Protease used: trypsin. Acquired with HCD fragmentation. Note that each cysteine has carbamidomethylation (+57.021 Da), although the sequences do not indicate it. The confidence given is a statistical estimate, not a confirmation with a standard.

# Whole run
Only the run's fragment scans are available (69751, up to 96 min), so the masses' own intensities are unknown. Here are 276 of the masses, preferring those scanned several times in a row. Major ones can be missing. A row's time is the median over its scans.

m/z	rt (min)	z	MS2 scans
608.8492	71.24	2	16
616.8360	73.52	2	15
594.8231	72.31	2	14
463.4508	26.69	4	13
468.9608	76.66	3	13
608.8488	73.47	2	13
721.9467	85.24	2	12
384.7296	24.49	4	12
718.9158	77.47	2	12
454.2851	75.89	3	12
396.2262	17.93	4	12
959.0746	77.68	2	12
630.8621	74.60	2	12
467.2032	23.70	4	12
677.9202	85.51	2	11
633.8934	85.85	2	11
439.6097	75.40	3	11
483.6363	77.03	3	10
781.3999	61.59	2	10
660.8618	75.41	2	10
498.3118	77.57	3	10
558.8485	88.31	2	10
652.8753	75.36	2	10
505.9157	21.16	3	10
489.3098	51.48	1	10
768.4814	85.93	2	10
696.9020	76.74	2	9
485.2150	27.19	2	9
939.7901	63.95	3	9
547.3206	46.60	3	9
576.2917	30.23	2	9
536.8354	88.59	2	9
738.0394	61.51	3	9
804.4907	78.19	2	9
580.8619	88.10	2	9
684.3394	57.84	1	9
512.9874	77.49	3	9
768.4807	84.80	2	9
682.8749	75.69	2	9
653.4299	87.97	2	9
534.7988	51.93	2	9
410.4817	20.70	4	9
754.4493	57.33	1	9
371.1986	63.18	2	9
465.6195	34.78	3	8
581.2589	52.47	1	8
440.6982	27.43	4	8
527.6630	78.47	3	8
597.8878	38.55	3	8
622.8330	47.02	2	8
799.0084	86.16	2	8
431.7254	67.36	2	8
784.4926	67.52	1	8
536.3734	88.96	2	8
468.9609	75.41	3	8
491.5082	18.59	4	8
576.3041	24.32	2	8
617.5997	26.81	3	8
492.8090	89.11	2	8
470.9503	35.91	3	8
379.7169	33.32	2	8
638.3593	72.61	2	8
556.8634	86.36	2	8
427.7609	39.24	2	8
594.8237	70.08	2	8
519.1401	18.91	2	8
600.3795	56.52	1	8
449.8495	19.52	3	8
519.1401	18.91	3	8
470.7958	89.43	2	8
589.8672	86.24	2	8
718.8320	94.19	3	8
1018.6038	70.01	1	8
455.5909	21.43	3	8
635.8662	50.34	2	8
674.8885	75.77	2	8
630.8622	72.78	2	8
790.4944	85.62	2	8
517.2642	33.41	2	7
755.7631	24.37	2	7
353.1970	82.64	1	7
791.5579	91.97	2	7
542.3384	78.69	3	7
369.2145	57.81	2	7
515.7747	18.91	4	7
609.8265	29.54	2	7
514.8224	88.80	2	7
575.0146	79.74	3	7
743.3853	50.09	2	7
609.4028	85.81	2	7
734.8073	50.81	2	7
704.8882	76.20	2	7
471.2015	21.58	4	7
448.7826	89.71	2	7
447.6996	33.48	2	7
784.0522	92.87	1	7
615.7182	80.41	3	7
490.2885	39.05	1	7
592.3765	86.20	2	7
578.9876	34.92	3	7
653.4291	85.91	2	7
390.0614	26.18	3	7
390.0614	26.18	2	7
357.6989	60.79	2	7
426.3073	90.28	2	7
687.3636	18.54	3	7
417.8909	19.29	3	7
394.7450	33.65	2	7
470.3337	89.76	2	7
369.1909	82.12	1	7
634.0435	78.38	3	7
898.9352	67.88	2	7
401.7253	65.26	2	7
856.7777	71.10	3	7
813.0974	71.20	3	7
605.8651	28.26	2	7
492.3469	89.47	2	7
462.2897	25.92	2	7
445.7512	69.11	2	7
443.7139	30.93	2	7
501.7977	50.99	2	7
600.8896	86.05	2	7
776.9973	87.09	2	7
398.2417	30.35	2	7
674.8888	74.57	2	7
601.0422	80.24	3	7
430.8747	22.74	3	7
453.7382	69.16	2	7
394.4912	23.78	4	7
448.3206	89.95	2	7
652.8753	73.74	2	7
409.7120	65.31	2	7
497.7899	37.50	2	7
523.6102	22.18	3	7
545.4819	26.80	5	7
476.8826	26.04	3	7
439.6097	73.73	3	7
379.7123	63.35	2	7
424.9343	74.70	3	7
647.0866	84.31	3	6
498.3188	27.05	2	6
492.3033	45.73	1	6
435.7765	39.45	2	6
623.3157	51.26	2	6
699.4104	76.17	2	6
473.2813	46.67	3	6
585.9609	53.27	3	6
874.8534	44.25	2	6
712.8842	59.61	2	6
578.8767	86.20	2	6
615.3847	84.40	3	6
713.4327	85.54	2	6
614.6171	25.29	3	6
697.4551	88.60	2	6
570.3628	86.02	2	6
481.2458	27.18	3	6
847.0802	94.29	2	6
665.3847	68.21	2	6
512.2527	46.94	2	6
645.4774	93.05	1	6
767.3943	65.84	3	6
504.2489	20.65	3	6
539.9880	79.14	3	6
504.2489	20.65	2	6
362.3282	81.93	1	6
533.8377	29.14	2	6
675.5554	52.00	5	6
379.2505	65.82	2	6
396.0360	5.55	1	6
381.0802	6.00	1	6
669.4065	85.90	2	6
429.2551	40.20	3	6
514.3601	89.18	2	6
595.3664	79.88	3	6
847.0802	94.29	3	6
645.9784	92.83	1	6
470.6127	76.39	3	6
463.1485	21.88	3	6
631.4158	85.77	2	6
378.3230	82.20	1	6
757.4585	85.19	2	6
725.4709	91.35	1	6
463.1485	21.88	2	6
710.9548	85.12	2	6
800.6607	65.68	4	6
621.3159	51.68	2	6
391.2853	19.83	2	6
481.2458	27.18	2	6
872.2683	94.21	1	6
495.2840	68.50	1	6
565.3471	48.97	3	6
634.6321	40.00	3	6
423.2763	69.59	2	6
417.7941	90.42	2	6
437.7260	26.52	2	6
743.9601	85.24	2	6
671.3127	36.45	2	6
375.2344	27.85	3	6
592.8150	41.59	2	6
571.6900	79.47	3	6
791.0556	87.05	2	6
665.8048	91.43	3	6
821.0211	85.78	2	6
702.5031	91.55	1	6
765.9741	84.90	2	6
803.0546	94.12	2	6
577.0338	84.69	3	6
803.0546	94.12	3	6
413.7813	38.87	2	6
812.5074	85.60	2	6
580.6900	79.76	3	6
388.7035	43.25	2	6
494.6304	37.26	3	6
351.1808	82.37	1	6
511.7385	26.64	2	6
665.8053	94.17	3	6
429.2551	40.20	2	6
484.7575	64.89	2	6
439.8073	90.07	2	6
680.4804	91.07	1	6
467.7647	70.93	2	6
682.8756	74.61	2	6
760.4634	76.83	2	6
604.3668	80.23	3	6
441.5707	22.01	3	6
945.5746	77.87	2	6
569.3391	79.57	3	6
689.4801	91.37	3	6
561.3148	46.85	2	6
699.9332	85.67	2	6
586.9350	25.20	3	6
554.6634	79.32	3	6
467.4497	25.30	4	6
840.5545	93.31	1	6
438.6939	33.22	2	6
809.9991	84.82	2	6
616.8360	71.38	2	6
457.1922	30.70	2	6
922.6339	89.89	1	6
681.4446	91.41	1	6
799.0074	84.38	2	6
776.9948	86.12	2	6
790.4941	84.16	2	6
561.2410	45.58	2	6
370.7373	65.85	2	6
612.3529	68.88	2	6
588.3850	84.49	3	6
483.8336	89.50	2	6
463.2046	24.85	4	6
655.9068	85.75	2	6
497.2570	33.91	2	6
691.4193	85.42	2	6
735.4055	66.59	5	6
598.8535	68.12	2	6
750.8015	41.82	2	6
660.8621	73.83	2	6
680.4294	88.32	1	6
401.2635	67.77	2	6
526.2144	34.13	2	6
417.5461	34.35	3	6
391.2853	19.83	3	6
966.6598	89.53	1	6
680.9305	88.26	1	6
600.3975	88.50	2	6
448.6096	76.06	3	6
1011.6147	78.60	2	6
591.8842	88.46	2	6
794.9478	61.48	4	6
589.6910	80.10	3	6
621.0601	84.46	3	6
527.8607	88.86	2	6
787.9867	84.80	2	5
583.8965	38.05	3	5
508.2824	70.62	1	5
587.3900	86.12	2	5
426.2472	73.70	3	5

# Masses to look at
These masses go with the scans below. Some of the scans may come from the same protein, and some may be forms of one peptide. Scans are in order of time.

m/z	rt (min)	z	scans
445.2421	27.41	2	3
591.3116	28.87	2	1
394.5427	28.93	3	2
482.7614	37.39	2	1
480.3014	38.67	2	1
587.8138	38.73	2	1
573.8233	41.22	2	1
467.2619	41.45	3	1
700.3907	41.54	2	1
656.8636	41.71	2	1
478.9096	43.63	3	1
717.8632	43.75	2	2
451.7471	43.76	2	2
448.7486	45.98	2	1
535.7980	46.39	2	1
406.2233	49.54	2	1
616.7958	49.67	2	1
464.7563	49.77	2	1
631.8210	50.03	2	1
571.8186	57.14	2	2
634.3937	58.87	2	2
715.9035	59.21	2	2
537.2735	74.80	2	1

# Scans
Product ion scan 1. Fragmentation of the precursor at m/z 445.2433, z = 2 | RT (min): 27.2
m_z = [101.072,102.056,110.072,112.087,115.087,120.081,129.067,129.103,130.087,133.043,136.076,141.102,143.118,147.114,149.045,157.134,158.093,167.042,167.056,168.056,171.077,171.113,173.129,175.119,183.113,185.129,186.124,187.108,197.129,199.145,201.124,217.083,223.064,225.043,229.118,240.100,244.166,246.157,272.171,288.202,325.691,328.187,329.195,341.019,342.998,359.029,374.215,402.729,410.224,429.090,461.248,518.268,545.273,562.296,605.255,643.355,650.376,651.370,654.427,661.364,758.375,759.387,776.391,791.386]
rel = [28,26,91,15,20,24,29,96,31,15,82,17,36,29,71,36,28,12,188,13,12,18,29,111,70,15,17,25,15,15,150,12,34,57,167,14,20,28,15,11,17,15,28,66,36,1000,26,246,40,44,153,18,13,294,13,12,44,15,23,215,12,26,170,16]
Candidate peptides:
1. LDVTSQAR, probability 0.99
Explained peaks: 175.119 is y1, 246.157 is y2, 374.215 is y3, 461.248 is y4, 562.296 is y5, 661.364 is y6, 776.391 is y7, 229.118 is b2, 328.187 is b3, 158.093 is y1-NH3, 545.273 is y5-NH3, 643.355 is y6-H2O, 758.375 is y7-H2O, 201.124 is a2, 101.072 is immonium Q, 112.087 is immonium R-NH3

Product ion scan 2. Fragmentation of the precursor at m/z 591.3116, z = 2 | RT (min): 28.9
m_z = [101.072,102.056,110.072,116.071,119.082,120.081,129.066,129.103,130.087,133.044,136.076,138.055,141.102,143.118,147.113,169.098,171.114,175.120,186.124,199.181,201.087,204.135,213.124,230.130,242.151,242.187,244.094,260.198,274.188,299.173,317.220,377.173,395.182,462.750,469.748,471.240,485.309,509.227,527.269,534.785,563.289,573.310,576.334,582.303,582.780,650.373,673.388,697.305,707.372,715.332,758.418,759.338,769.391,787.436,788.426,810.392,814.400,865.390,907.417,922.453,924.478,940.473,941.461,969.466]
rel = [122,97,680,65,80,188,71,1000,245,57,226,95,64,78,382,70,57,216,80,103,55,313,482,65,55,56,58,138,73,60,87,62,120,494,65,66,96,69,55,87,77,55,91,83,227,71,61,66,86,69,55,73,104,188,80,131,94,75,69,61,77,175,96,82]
Candidate peptides:
1. AWHNTSPAIGK, probability 0.99
Explained peaks: 147.113 is y1, 204.135 is y2, 317.220 is y3, 485.309 is y5, 673.388 is y7, 787.436 is y8, 462.750 is y9++, 395.182 is b3, 509.227 is b4, 697.305 is b6, 865.390 is b8, 129.103 is y1-H2O, 130.087 is y1-NH3, 186.124 is y2-H2O, 377.173 is b3-H2O, 230.130 is a2, 582.303 is precursor-H2O++, 242.151 is int. AIG, 110.072 is immonium H

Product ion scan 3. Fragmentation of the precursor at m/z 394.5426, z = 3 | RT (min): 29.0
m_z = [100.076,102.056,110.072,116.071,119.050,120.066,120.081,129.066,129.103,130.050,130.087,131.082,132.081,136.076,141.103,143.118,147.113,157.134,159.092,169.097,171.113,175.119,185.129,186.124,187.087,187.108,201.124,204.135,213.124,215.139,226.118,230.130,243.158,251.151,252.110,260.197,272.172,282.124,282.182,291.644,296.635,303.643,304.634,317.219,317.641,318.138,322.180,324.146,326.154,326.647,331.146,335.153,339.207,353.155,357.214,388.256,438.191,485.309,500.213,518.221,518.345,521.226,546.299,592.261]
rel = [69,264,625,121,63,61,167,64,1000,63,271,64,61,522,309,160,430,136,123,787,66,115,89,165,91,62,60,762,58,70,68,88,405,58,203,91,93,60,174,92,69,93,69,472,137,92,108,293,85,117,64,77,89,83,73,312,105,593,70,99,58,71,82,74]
Same neutral mass as scan 2, at another charge and at about the same time. Recurring here: that scan's y1, y2, y3 and y5.
Candidate peptides:
1. AWHNTSPAIGK, probability 0.99
Explained peaks: 147.113 is y1, 204.135 is y2, 317.219 is y3, 388.256 is y4, 485.309 is y5, 243.158 is y5++, 129.103 is y1-H2O, 130.087 is y1-NH3, 186.124 is y2-H2O, 187.108 is y2-NH3, 592.261 is b5-H2O, 296.635 is b5-H2O++, 230.130 is a2, 282.182 is int. PAI, 353.155 is int. HNT, 438.191 is int. WHN, 110.072 is immonium H, 159.092 is immonium W

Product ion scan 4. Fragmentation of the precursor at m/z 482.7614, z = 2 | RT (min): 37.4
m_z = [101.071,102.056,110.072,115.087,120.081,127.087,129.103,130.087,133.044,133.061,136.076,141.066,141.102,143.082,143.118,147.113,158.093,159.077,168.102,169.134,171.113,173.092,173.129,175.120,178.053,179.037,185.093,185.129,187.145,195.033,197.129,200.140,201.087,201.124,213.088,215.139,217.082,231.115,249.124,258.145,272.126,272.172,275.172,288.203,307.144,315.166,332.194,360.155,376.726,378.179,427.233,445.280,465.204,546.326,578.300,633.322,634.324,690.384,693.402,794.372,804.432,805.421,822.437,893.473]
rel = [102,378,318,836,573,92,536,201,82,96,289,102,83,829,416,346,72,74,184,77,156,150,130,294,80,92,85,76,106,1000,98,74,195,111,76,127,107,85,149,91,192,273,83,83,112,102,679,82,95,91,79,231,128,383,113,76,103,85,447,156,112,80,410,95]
Candidate peptides:
1. AAEFTIGQK, probability 0.99
Explained peaks: 147.113 is y1, 275.172 is y2, 332.194 is y3, 445.280 is y4, 546.326 is y5, 822.437 is y7, 893.473 is y8, 143.082 is b2, 272.126 is b3, 633.322 is b6, 129.103 is y1-H2O, 130.087 is y1-NH3, 258.145 is y2-NH3, 315.166 is y3-NH3, 804.432 is y7-H2O, 115.087 is a2, 143.118 is int. IG-CO, 171.113 is int. IG, 173.092 is int. AE-CO, 187.145 is int. TI-CO, 197.129 is int. TI-H2O, 201.087 is int. AE, 215.139 is int. TI, 231.115 is int. FT-H2O, 249.124 is int. FT, 101.071 is immonium Q, 102.056 is immonium E, 120.081 is immonium F

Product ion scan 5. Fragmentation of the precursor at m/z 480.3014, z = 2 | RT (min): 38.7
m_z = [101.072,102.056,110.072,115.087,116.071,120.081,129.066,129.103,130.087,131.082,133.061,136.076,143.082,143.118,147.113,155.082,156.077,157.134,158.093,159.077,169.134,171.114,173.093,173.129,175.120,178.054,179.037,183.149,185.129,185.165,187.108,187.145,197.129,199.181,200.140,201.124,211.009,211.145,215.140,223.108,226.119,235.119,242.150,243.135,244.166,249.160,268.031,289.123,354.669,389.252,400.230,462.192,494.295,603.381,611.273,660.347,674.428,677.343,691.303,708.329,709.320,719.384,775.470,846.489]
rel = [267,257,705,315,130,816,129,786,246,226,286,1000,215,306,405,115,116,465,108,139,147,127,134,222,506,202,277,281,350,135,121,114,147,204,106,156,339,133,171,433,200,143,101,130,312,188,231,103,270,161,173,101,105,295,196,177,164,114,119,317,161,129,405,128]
Candidate peptides:
1. LATATIITR, probability 0.99
Explained peaks: 175.120 is y1, 389.252 is y3, 603.381 is y5, 674.428 is y6, 775.470 is y7, 185.129 is b2, 158.093 is y1-NH3, 157.134 is a2

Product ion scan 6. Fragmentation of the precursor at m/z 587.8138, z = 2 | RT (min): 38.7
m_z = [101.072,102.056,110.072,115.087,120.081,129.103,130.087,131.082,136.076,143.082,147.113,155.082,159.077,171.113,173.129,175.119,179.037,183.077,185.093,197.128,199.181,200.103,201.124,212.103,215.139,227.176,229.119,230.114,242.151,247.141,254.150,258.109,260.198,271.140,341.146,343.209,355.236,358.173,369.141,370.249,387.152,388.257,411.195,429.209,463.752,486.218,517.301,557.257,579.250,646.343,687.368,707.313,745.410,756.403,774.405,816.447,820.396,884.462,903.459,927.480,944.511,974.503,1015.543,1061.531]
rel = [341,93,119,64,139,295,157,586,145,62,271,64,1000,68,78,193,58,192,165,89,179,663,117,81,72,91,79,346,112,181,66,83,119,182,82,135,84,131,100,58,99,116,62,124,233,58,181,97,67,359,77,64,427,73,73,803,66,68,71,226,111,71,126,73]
Candidate peptides:
1. SAAQAVEEQIK via the M+1 peak, probability 0.99
Explained peaks: 147.113 is y1, 260.198 is y2, 388.257 is y3, 517.301 is y4, 646.343 is y5, 745.410 is y6, 816.447 is y7, 944.511 is y8, 1015.543 is y9, 159.077 is b2, 230.114 is b3, 358.173 is b4, 429.209 is b5, 129.103 is y1-H2O, 130.087 is y1-NH3, 370.249 is y3-H2O, 927.480 is y8-NH3, 463.752 is y8-H2O++, 212.103 is b3-H2O, 341.146 is b4-NH3, 131.082 is a2, 115.087 is int. AA-CO, 143.082 is int. AA, 171.113 is int. AV, 200.103 is int. AQ, 201.124 is int. VE-CO, 229.119 is int. VE, 242.151 is int. QI, 258.109 is int. EQ, 271.140 is int. AAQ, 369.141 is int. EEQ-H2O, 387.152 is int. EEQ, 486.218 is int. VEEQ, 101.072 is immonium Q, 102.056 is immonium E

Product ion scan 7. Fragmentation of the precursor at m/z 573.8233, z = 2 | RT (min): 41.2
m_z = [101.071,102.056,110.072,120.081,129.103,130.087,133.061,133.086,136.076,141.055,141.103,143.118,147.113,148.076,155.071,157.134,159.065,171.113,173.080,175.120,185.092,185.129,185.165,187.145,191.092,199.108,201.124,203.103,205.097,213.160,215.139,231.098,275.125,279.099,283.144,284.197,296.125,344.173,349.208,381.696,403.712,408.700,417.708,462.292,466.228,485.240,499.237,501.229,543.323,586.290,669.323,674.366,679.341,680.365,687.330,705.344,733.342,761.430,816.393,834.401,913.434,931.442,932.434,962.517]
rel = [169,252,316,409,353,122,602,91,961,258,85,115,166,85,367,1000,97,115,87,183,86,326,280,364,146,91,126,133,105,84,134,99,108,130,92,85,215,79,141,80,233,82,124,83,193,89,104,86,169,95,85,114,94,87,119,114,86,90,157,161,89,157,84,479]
Candidate peptides:
1. AISNDALLTTK, probability 0.90
Explained peaks: 147.113 is y1, 349.208 is y3, 462.292 is y4, 962.517 is y9, 185.129 is b2, 501.229 is b5, 129.103 is y1-H2O, 130.087 is y1-NH3, 157.134 is a2

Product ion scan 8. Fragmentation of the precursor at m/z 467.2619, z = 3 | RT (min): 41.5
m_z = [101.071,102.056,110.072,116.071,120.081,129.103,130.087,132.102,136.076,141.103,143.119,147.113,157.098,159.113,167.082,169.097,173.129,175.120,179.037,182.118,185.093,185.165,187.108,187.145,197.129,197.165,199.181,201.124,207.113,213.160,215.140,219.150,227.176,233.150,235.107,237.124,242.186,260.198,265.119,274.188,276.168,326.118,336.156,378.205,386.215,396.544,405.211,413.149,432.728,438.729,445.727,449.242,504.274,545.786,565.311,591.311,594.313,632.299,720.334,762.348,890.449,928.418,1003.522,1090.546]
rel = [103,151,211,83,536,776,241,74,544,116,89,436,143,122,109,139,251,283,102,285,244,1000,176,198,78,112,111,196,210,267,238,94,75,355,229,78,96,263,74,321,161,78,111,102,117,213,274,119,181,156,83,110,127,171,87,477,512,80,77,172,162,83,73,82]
Candidate peptides:
1. IVPSLKDEEEIK, probability 0.99
Explained peaks: 147.113 is y1, 260.198 is y2, 762.348 is y6, 890.449 is y7, 445.727 is y7++, 545.786 is y9++, 594.313 is y10++, 396.544 is y10+++, 213.160 is b2, 129.103 is y1-H2O, 130.087 is y1-NH3, 242.186 is y2-H2O, 185.165 is a2, 102.056 is immonium E

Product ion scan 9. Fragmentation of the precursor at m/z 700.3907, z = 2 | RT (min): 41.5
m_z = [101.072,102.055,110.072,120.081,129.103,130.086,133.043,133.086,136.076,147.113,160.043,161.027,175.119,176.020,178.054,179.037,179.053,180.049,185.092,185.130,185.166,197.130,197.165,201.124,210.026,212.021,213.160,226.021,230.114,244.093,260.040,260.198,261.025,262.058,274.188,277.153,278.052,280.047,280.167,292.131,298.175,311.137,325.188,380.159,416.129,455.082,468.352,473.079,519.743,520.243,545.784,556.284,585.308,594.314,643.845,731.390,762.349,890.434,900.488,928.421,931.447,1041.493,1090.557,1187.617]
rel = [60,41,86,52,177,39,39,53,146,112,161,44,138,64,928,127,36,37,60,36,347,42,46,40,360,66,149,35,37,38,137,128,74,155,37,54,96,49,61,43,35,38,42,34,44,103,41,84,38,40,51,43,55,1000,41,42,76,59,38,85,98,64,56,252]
Same neutral mass as scan 8, in a different charge state and at about the same time. Recurring here: scan 8's b2, y1, y2, y6, y7, y9++ and y10++.
Candidate peptides:
1. IVPSLKDEEEIK, probability 0.99
Explained peaks: 147.113 is y1, 260.198 is y2, 762.349 is y6, 890.434 is y7, 1090.557 is y9, 545.784 is y9++, 1187.617 is y10, 594.314 is y10++, 643.845 is y11++, 213.160 is b2, 129.103 is y1-H2O, 130.086 is y1-NH3, 585.308 is y10-H2O++, 185.166 is a2, 280.167 is int. PSL-H2O, 298.175 is int. PSL, 102.055 is immonium E

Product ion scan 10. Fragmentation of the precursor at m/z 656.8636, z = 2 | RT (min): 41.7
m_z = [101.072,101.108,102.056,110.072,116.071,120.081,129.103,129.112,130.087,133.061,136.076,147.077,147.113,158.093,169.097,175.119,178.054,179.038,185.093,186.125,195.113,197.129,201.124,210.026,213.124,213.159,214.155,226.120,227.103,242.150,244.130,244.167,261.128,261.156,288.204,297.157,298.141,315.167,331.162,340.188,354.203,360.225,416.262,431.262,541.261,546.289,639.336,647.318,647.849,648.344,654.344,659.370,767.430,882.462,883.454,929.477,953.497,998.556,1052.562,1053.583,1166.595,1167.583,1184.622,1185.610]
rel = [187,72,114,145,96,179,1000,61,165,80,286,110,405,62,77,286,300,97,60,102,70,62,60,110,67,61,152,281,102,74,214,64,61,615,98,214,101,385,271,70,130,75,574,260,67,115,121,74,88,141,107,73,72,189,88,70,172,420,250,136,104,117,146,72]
Candidate peptides: unidentified

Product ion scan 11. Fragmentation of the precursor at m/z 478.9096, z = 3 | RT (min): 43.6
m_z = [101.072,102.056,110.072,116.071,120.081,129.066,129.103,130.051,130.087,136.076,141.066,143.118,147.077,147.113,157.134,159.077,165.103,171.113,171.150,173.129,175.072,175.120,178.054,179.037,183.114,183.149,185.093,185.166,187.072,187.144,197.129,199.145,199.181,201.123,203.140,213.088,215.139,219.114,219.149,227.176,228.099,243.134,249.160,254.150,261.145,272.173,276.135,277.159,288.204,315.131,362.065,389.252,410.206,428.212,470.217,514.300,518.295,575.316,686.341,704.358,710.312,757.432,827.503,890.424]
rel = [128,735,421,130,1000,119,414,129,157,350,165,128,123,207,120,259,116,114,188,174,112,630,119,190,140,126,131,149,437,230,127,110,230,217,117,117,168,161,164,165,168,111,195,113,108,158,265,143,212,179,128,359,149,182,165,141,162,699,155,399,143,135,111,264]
Candidate peptides:
1. SSASLVGEEGETLR, probability 0.99
Explained peaks: 175.120 is y1, 288.204 is y2, 389.252 is y3, 518.295 is y4, 575.316 is y5, 704.358 is y6, 890.424 is y8, 175.072 is b2, 228.099 is b3-H2O, 315.131 is b4-H2O, 428.212 is b5-H2O, 147.077 is a2, 102.056 is immonium E

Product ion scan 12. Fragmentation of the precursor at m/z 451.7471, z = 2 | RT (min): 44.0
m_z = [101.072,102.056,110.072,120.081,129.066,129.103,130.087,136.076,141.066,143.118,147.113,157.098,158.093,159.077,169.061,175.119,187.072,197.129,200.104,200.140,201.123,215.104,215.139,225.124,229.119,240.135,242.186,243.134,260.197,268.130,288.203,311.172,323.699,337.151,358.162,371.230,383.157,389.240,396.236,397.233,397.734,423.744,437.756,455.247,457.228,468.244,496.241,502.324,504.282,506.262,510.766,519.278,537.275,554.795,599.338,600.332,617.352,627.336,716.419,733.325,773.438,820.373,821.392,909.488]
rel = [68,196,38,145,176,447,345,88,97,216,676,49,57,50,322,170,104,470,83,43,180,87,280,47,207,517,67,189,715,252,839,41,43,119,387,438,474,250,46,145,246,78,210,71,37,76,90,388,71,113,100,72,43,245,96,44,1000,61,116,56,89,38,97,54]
Candidate peptides:
1. EGVDLEIK, probability 0.99
Explained peaks: 147.113 is y1, 260.197 is y2, 389.240 is y3, 502.324 is y4, 617.352 is y5, 716.419 is y6, 773.438 is y7, 187.072 is b2, 129.103 is y1-H2O, 130.087 is y1-NH3, 242.186 is y2-H2O, 371.230 is y3-H2O, 599.338 is y5-H2O, 169.061 is b2-H2O, 268.130 is b3-H2O, 383.157 is b4-H2O, 496.241 is b5-H2O, 102.056 is a1, 159.077 is a2, 157.098 is int. GV, 201.123 is int. DL-CO, 215.104 is int. VD, 215.139 is int. LE-CO, 225.124 is int. LE-H2O, 229.119 is int. DL, 243.134 is int. LE, 358.162 is int. DLE, 457.228 is int. VDLE

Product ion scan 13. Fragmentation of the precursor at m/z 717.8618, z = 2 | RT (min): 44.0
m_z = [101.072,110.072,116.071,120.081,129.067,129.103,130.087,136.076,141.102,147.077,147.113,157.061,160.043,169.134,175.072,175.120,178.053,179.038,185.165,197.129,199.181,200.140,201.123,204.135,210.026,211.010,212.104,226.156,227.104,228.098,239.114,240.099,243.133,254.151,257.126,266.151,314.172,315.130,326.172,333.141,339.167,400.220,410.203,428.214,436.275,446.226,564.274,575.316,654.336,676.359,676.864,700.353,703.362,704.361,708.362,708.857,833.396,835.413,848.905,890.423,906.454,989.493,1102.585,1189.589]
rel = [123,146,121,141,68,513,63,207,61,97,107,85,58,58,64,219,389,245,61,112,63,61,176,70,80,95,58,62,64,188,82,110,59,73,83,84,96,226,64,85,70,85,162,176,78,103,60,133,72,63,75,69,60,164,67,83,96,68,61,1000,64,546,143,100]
The same neutral mass as scan 11, at another charge and at about the same time. Recurring here: that scan's b2, y1, y5, y6 and y8.
Candidate peptides:
1. SSASLVGEEGETLR, probability 0.99
Explained peaks: 175.120 is y1, 575.316 is y5, 704.361 is y6, 833.396 is y7, 890.423 is y8, 989.493 is y9, 1102.585 is y10, 175.072 is b2, 333.141 is b4, 446.226 is b5, 157.061 is b2-H2O, 228.098 is b3-H2O, 315.130 is b4-H2O, 428.214 is b5-H2O, 147.077 is a2, 708.857 is precursor-H2O++, 201.123 is int. SL

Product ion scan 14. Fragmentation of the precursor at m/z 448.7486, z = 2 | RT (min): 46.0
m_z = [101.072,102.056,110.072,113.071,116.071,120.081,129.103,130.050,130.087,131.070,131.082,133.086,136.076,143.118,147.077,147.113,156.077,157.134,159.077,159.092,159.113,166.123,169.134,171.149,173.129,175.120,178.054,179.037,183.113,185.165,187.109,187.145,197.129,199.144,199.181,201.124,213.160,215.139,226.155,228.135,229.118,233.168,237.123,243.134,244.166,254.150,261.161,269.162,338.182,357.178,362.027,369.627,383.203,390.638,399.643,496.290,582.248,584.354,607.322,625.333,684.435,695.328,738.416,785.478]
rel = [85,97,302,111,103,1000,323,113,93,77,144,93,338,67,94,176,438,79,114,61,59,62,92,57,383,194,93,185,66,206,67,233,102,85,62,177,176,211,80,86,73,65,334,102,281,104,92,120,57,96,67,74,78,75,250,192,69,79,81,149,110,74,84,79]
Candidate peptides:
1. GTLELNIH, probability 0.99
Explained peaks: 156.077 is y1, 269.162 is y2, 383.203 is y3, 496.290 is y4, 625.333 is y5, 738.416 is y6, 159.077 is b2, 607.322 is y5-H2O, 254.150 is b3-H2O, 131.082 is a2, 244.166 is a3, 357.178 is int. ELN, 102.056 is immonium E, 110.072 is immonium H

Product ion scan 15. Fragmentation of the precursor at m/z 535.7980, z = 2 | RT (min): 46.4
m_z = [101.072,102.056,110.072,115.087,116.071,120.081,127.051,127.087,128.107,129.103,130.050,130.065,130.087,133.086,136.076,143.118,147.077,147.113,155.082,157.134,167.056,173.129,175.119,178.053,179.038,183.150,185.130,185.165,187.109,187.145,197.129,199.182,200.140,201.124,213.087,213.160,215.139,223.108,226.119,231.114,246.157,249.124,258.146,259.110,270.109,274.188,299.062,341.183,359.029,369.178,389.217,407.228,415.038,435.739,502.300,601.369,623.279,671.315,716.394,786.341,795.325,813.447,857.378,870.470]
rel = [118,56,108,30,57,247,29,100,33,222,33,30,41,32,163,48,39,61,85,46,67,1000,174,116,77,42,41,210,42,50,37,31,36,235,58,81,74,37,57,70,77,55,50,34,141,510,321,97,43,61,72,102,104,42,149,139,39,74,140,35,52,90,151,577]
Candidate peptides:
1. TVGPDVIDVR, probability 0.99
Explained peaks: 175.119 is y1, 274.188 is y2, 389.217 is y3, 502.300 is y4, 601.369 is y5, 716.394 is y6, 813.447 is y7, 407.228 is y7++, 870.470 is y8, 435.739 is y8++, 201.124 is b2, 258.146 is b3, 173.129 is a2, 127.087 is int. GP-CO, 155.082 is int. GP, 185.165 is int. VI-CO, 213.087 is int. PD, 213.160 is int. VI, 270.109 is int. GPD, 369.178 is int. VGPD

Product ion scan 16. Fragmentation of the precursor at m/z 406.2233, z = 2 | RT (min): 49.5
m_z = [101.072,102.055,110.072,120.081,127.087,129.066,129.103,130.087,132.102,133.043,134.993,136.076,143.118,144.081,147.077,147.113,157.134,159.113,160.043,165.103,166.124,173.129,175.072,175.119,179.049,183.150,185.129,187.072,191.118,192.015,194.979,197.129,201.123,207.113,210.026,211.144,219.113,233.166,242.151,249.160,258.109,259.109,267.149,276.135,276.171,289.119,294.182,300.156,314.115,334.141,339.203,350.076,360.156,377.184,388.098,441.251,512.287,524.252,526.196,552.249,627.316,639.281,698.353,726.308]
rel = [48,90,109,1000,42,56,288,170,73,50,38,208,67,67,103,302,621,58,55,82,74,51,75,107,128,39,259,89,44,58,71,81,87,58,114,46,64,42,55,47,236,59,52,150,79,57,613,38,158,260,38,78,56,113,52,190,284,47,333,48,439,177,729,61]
Candidate peptides:
1. IADAFFK, probability 0.99
Explained peaks: 147.113 is y1, 294.182 is y2, 441.251 is y3, 512.287 is y4, 627.316 is y5, 698.353 is y6, 185.129 is b2, 300.156 is b3, 129.103 is y1-H2O, 130.087 is y1-NH3, 276.171 is y2-H2O, 157.134 is a2, 187.072 is int. AD, 191.118 is int. AF-CO, 219.113 is int. AF, 258.109 is int. ADA, 334.141 is int. DAF, 120.081 is immonium F

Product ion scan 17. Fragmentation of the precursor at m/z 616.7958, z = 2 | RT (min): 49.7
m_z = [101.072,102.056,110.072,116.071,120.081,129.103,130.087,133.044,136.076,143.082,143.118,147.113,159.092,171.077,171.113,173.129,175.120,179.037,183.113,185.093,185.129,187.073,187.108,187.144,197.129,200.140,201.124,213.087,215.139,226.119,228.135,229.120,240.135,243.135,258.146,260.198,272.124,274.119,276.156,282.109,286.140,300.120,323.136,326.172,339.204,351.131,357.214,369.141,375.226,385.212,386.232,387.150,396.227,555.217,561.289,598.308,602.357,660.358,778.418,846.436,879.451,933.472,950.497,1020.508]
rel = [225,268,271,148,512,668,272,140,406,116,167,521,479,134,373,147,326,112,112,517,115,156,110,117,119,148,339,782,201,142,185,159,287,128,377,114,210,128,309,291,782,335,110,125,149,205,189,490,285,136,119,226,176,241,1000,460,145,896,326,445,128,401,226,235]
Candidate peptides:
1. (+26.02)-EGSSWVGEVEK, probability 0.90
Explained peaks: 147.113 is y1, 276.156 is y2, 375.226 is y3, 561.289 is y5, 660.358 is y6, 846.436 is y7, 933.472 is y8, 1020.508 is y9, 213.087 is b2, 300.120 is b3, 387.150 is b4, 129.103 is y1-H2O, 130.087 is y1-NH3, 258.146 is y2-H2O, 357.214 is y3-H2O, 282.109 is b3-H2O, 369.141 is b4-H2O, 555.217 is b5-H2O, 185.093 is a2, 272.124 is a3, 187.073 is int. GE, 201.124 is int. EV-CO, 229.120 is int. EV, 274.119 is int. SW, 286.140 is int. VGE, 385.212 is int. VGEV, 102.056 is immonium E, 159.092 is immonium W

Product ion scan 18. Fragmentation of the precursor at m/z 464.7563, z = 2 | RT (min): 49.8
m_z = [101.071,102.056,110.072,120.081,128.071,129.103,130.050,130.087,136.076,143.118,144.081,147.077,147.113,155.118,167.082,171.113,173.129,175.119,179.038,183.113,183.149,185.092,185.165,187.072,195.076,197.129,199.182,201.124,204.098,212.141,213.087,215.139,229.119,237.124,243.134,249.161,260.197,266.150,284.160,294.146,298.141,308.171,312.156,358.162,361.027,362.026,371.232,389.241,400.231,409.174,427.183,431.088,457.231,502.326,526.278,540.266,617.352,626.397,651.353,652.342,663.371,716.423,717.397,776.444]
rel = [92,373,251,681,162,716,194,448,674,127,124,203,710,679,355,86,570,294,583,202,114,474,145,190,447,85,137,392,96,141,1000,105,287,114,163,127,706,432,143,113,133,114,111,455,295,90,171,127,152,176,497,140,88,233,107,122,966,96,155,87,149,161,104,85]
Compared with scan 12, this peptide measures about 26.02 Da heavier. The peaks in common include that scan's y1, y2, y3, y4, y5 and y6. Moved by the same mass: scan 12's b2 to 213.087.
Candidate peptides:
1. (+26.02)-EGVDLEIK, probability 0.70
Explained peaks: 147.113 is y1, 260.197 is y2, 389.241 is y3, 502.326 is y4, 617.352 is y5, 716.423 is y6, 213.087 is b2, 312.156 is b3, 427.183 is b4, 540.266 is b5, 129.103 is y1-H2O, 130.087 is y1-NH3, 371.232 is y3-H2O, 195.076 is b2-H2O, 294.146 is b3-H2O, 409.174 is b4-H2O, 128.071 is a1, 185.092 is a2, 284.160 is a3, 358.162 is int. DLE, 457.231 is int. VDLE, 102.056 is immonium E

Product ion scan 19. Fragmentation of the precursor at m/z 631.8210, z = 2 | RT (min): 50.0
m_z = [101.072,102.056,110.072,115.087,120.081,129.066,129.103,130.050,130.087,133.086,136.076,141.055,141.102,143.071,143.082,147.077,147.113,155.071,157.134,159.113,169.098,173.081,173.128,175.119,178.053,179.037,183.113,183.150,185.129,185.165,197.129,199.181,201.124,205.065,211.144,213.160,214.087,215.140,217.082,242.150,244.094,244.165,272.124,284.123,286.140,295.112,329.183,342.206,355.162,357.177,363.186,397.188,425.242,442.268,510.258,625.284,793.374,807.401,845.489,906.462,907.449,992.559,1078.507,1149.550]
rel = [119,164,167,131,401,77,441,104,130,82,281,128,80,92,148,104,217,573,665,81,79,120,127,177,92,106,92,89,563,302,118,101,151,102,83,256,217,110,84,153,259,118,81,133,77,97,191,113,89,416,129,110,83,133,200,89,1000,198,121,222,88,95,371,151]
Candidate peptides:
1. LAGDLPADFSEK, probability 0.99
Explained peaks: 147.113 is y1, 363.186 is y3, 510.258 is y4, 625.284 is y5, 793.374 is y7, 397.188 is y7++, 906.462 is y8, 1078.507 is y10, 1149.550 is y11, 185.129 is b2, 242.150 is b3, 357.177 is b4, 129.103 is y1-H2O, 130.087 is y1-NH3, 157.134 is a2, 329.183 is a4, 101.072 is int. AG-CO, 129.066 is int. AG, 141.102 is int. PA-CO, 169.098 is int. PA, 183.150 is int. LP-CO, 211.144 is int. LP, 217.082 is int. SE, 244.094 is int. AGD, 284.123 is int. PAD, 286.140 is int. GDL, 102.056 is immonium E, 120.081 is immonium F

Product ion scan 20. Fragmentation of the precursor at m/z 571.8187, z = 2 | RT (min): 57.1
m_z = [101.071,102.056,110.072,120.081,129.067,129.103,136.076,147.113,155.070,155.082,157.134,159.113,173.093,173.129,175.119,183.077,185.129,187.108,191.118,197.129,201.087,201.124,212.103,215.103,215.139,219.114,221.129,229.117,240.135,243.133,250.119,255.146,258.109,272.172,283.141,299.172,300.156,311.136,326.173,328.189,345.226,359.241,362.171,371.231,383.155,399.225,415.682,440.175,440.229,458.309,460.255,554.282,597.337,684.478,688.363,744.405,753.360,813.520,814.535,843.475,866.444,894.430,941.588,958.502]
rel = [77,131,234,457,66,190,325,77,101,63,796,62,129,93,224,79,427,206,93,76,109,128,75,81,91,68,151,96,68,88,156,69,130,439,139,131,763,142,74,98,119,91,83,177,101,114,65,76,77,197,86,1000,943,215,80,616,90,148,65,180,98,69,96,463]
Candidate peptides:
1. AIDVFPVEPR, probability 0.99
Explained peaks: 175.119 is y1, 272.172 is y2, 597.337 is y5, 299.172 is y5++, 744.405 is y6, 843.475 is y7, 958.502 is y8, 185.129 is b2, 300.156 is b3, 399.225 is b4, 255.146 is y2-NH3, 157.134 is a2, 371.231 is a4, 187.108 is int. DV-CO, 197.129 is int. PV, 201.124 is int. ID-CO, 215.103 is int. DV, 229.117 is int. ID, 326.173 is int. PVE, 328.189 is int. IDV, 362.171 is int. DVF, 102.056 is immonium E, 120.081 is immonium F

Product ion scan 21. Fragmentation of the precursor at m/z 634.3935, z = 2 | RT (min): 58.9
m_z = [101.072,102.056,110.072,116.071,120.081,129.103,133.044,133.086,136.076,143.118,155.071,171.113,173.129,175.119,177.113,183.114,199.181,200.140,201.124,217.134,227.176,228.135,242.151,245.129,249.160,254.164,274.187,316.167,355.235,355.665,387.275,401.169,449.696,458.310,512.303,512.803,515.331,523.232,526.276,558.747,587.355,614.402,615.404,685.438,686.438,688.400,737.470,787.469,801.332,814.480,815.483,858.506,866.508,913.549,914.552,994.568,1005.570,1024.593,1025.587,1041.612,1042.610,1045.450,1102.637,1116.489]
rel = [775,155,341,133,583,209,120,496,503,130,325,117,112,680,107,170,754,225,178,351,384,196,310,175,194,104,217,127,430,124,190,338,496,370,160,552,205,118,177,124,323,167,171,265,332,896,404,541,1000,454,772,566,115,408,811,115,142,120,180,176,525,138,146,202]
Candidate peptides:
1. IIQVEAVQLVR, probability 0.50
2. ILQVEAVQLVR, probability 0.50
Explained peaks under the best match: 175.119 is y1, 274.187 is y2, 387.275 is y3, 515.331 is y4, 614.402 is y5, 685.438 is y6, 814.480 is y7, 913.549 is y8, 1041.612 is y9, 227.176 is b2, 355.235 is b3, 512.303 is y9-H2O++, 199.181 is a2, 101.072 is immonium Q, 102.056 is immonium E

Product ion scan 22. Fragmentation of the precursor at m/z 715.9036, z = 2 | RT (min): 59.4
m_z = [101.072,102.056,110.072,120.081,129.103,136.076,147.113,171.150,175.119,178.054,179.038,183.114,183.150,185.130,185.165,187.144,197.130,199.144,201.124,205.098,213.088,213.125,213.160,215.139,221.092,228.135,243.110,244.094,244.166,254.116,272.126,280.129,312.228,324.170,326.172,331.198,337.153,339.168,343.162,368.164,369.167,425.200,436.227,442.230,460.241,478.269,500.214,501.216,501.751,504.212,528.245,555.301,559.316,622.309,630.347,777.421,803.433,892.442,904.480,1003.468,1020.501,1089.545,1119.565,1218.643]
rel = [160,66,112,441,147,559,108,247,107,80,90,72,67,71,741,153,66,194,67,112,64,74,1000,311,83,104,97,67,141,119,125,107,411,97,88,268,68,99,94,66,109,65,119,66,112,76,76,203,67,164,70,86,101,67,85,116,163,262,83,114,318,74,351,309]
Candidate peptides:
1. LVVVQDFAVESPK, probability 0.99
Explained peaks: 147.113 is y1, 244.166 is y2, 331.198 is y3, 460.241 is y4, 630.347 is y6, 777.421 is y7, 892.442 is y8, 1020.501 is y9, 1119.565 is y10, 1218.643 is y11, 213.160 is b2, 312.228 is b3, 129.103 is y1-H2O, 442.230 is y4-H2O, 1003.468 is y9-NH3, 501.751 is y9-H2O++, 185.165 is a2, 171.150 is int. VV-CO, 199.144 is int. VV, 228.135 is int. VQ, 244.094 is int. QD, 343.162 is int. VQD, 101.072 is immonium Q, 102.056 is immonium E, 120.081 is immonium F

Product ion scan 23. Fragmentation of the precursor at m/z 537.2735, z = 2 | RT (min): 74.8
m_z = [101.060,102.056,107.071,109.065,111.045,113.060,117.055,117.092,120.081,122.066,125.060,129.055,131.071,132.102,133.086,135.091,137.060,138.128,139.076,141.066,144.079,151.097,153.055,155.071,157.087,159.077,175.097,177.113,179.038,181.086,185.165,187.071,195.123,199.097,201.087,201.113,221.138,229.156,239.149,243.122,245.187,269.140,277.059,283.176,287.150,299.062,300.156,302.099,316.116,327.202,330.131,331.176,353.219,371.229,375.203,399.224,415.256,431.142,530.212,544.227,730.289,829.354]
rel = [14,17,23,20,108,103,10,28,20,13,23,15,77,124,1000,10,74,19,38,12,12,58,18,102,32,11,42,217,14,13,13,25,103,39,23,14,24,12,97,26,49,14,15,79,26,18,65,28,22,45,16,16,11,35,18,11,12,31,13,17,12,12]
Candidate peptides:
1. ADLVDDAELL, probability 0.75
Explained peaks: 132.102 is y1, 245.187 is y2, 187.071 is b2, 300.156 is b3, 399.224 is b4, 829.354 is b8, 159.077 is a2, 371.229 is a4, 102.056 is immonium E

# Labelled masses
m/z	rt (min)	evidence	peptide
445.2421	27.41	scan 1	LDVTSQAR
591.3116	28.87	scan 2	AWHNTSPAIGK
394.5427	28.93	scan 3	AWHNTSPAIGK
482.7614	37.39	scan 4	AAEFTIGQK
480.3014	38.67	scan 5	LATATIITR
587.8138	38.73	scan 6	SAAQAVEEQIK via the M+1 peak
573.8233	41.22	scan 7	AISNDALLTTK
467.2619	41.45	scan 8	IVPSLKDEEEIK
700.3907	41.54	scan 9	IVPSLKDEEEIK
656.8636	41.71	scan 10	unlabelled
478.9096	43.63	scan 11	SSASLVGEEGETLR
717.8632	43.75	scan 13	SSASLVGEEGETLR
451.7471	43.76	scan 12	EGVDLEIK
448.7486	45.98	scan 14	GTLELNIH
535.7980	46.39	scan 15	TVGPDVIDVR
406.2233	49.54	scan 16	IADAFFK
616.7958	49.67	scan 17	(+26.02)-EGSSWVGEVEK
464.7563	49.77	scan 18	(+26.02)-EGVDLEIK (uncertain)
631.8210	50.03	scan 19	LAGDLPADFSEK
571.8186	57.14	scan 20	AIDVFPVEPR
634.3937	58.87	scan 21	IIQVEAVQLVR (I or L uncertain)
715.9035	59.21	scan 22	LVVVQDFAVESPK
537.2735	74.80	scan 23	ADLVDDAELL (uncertain)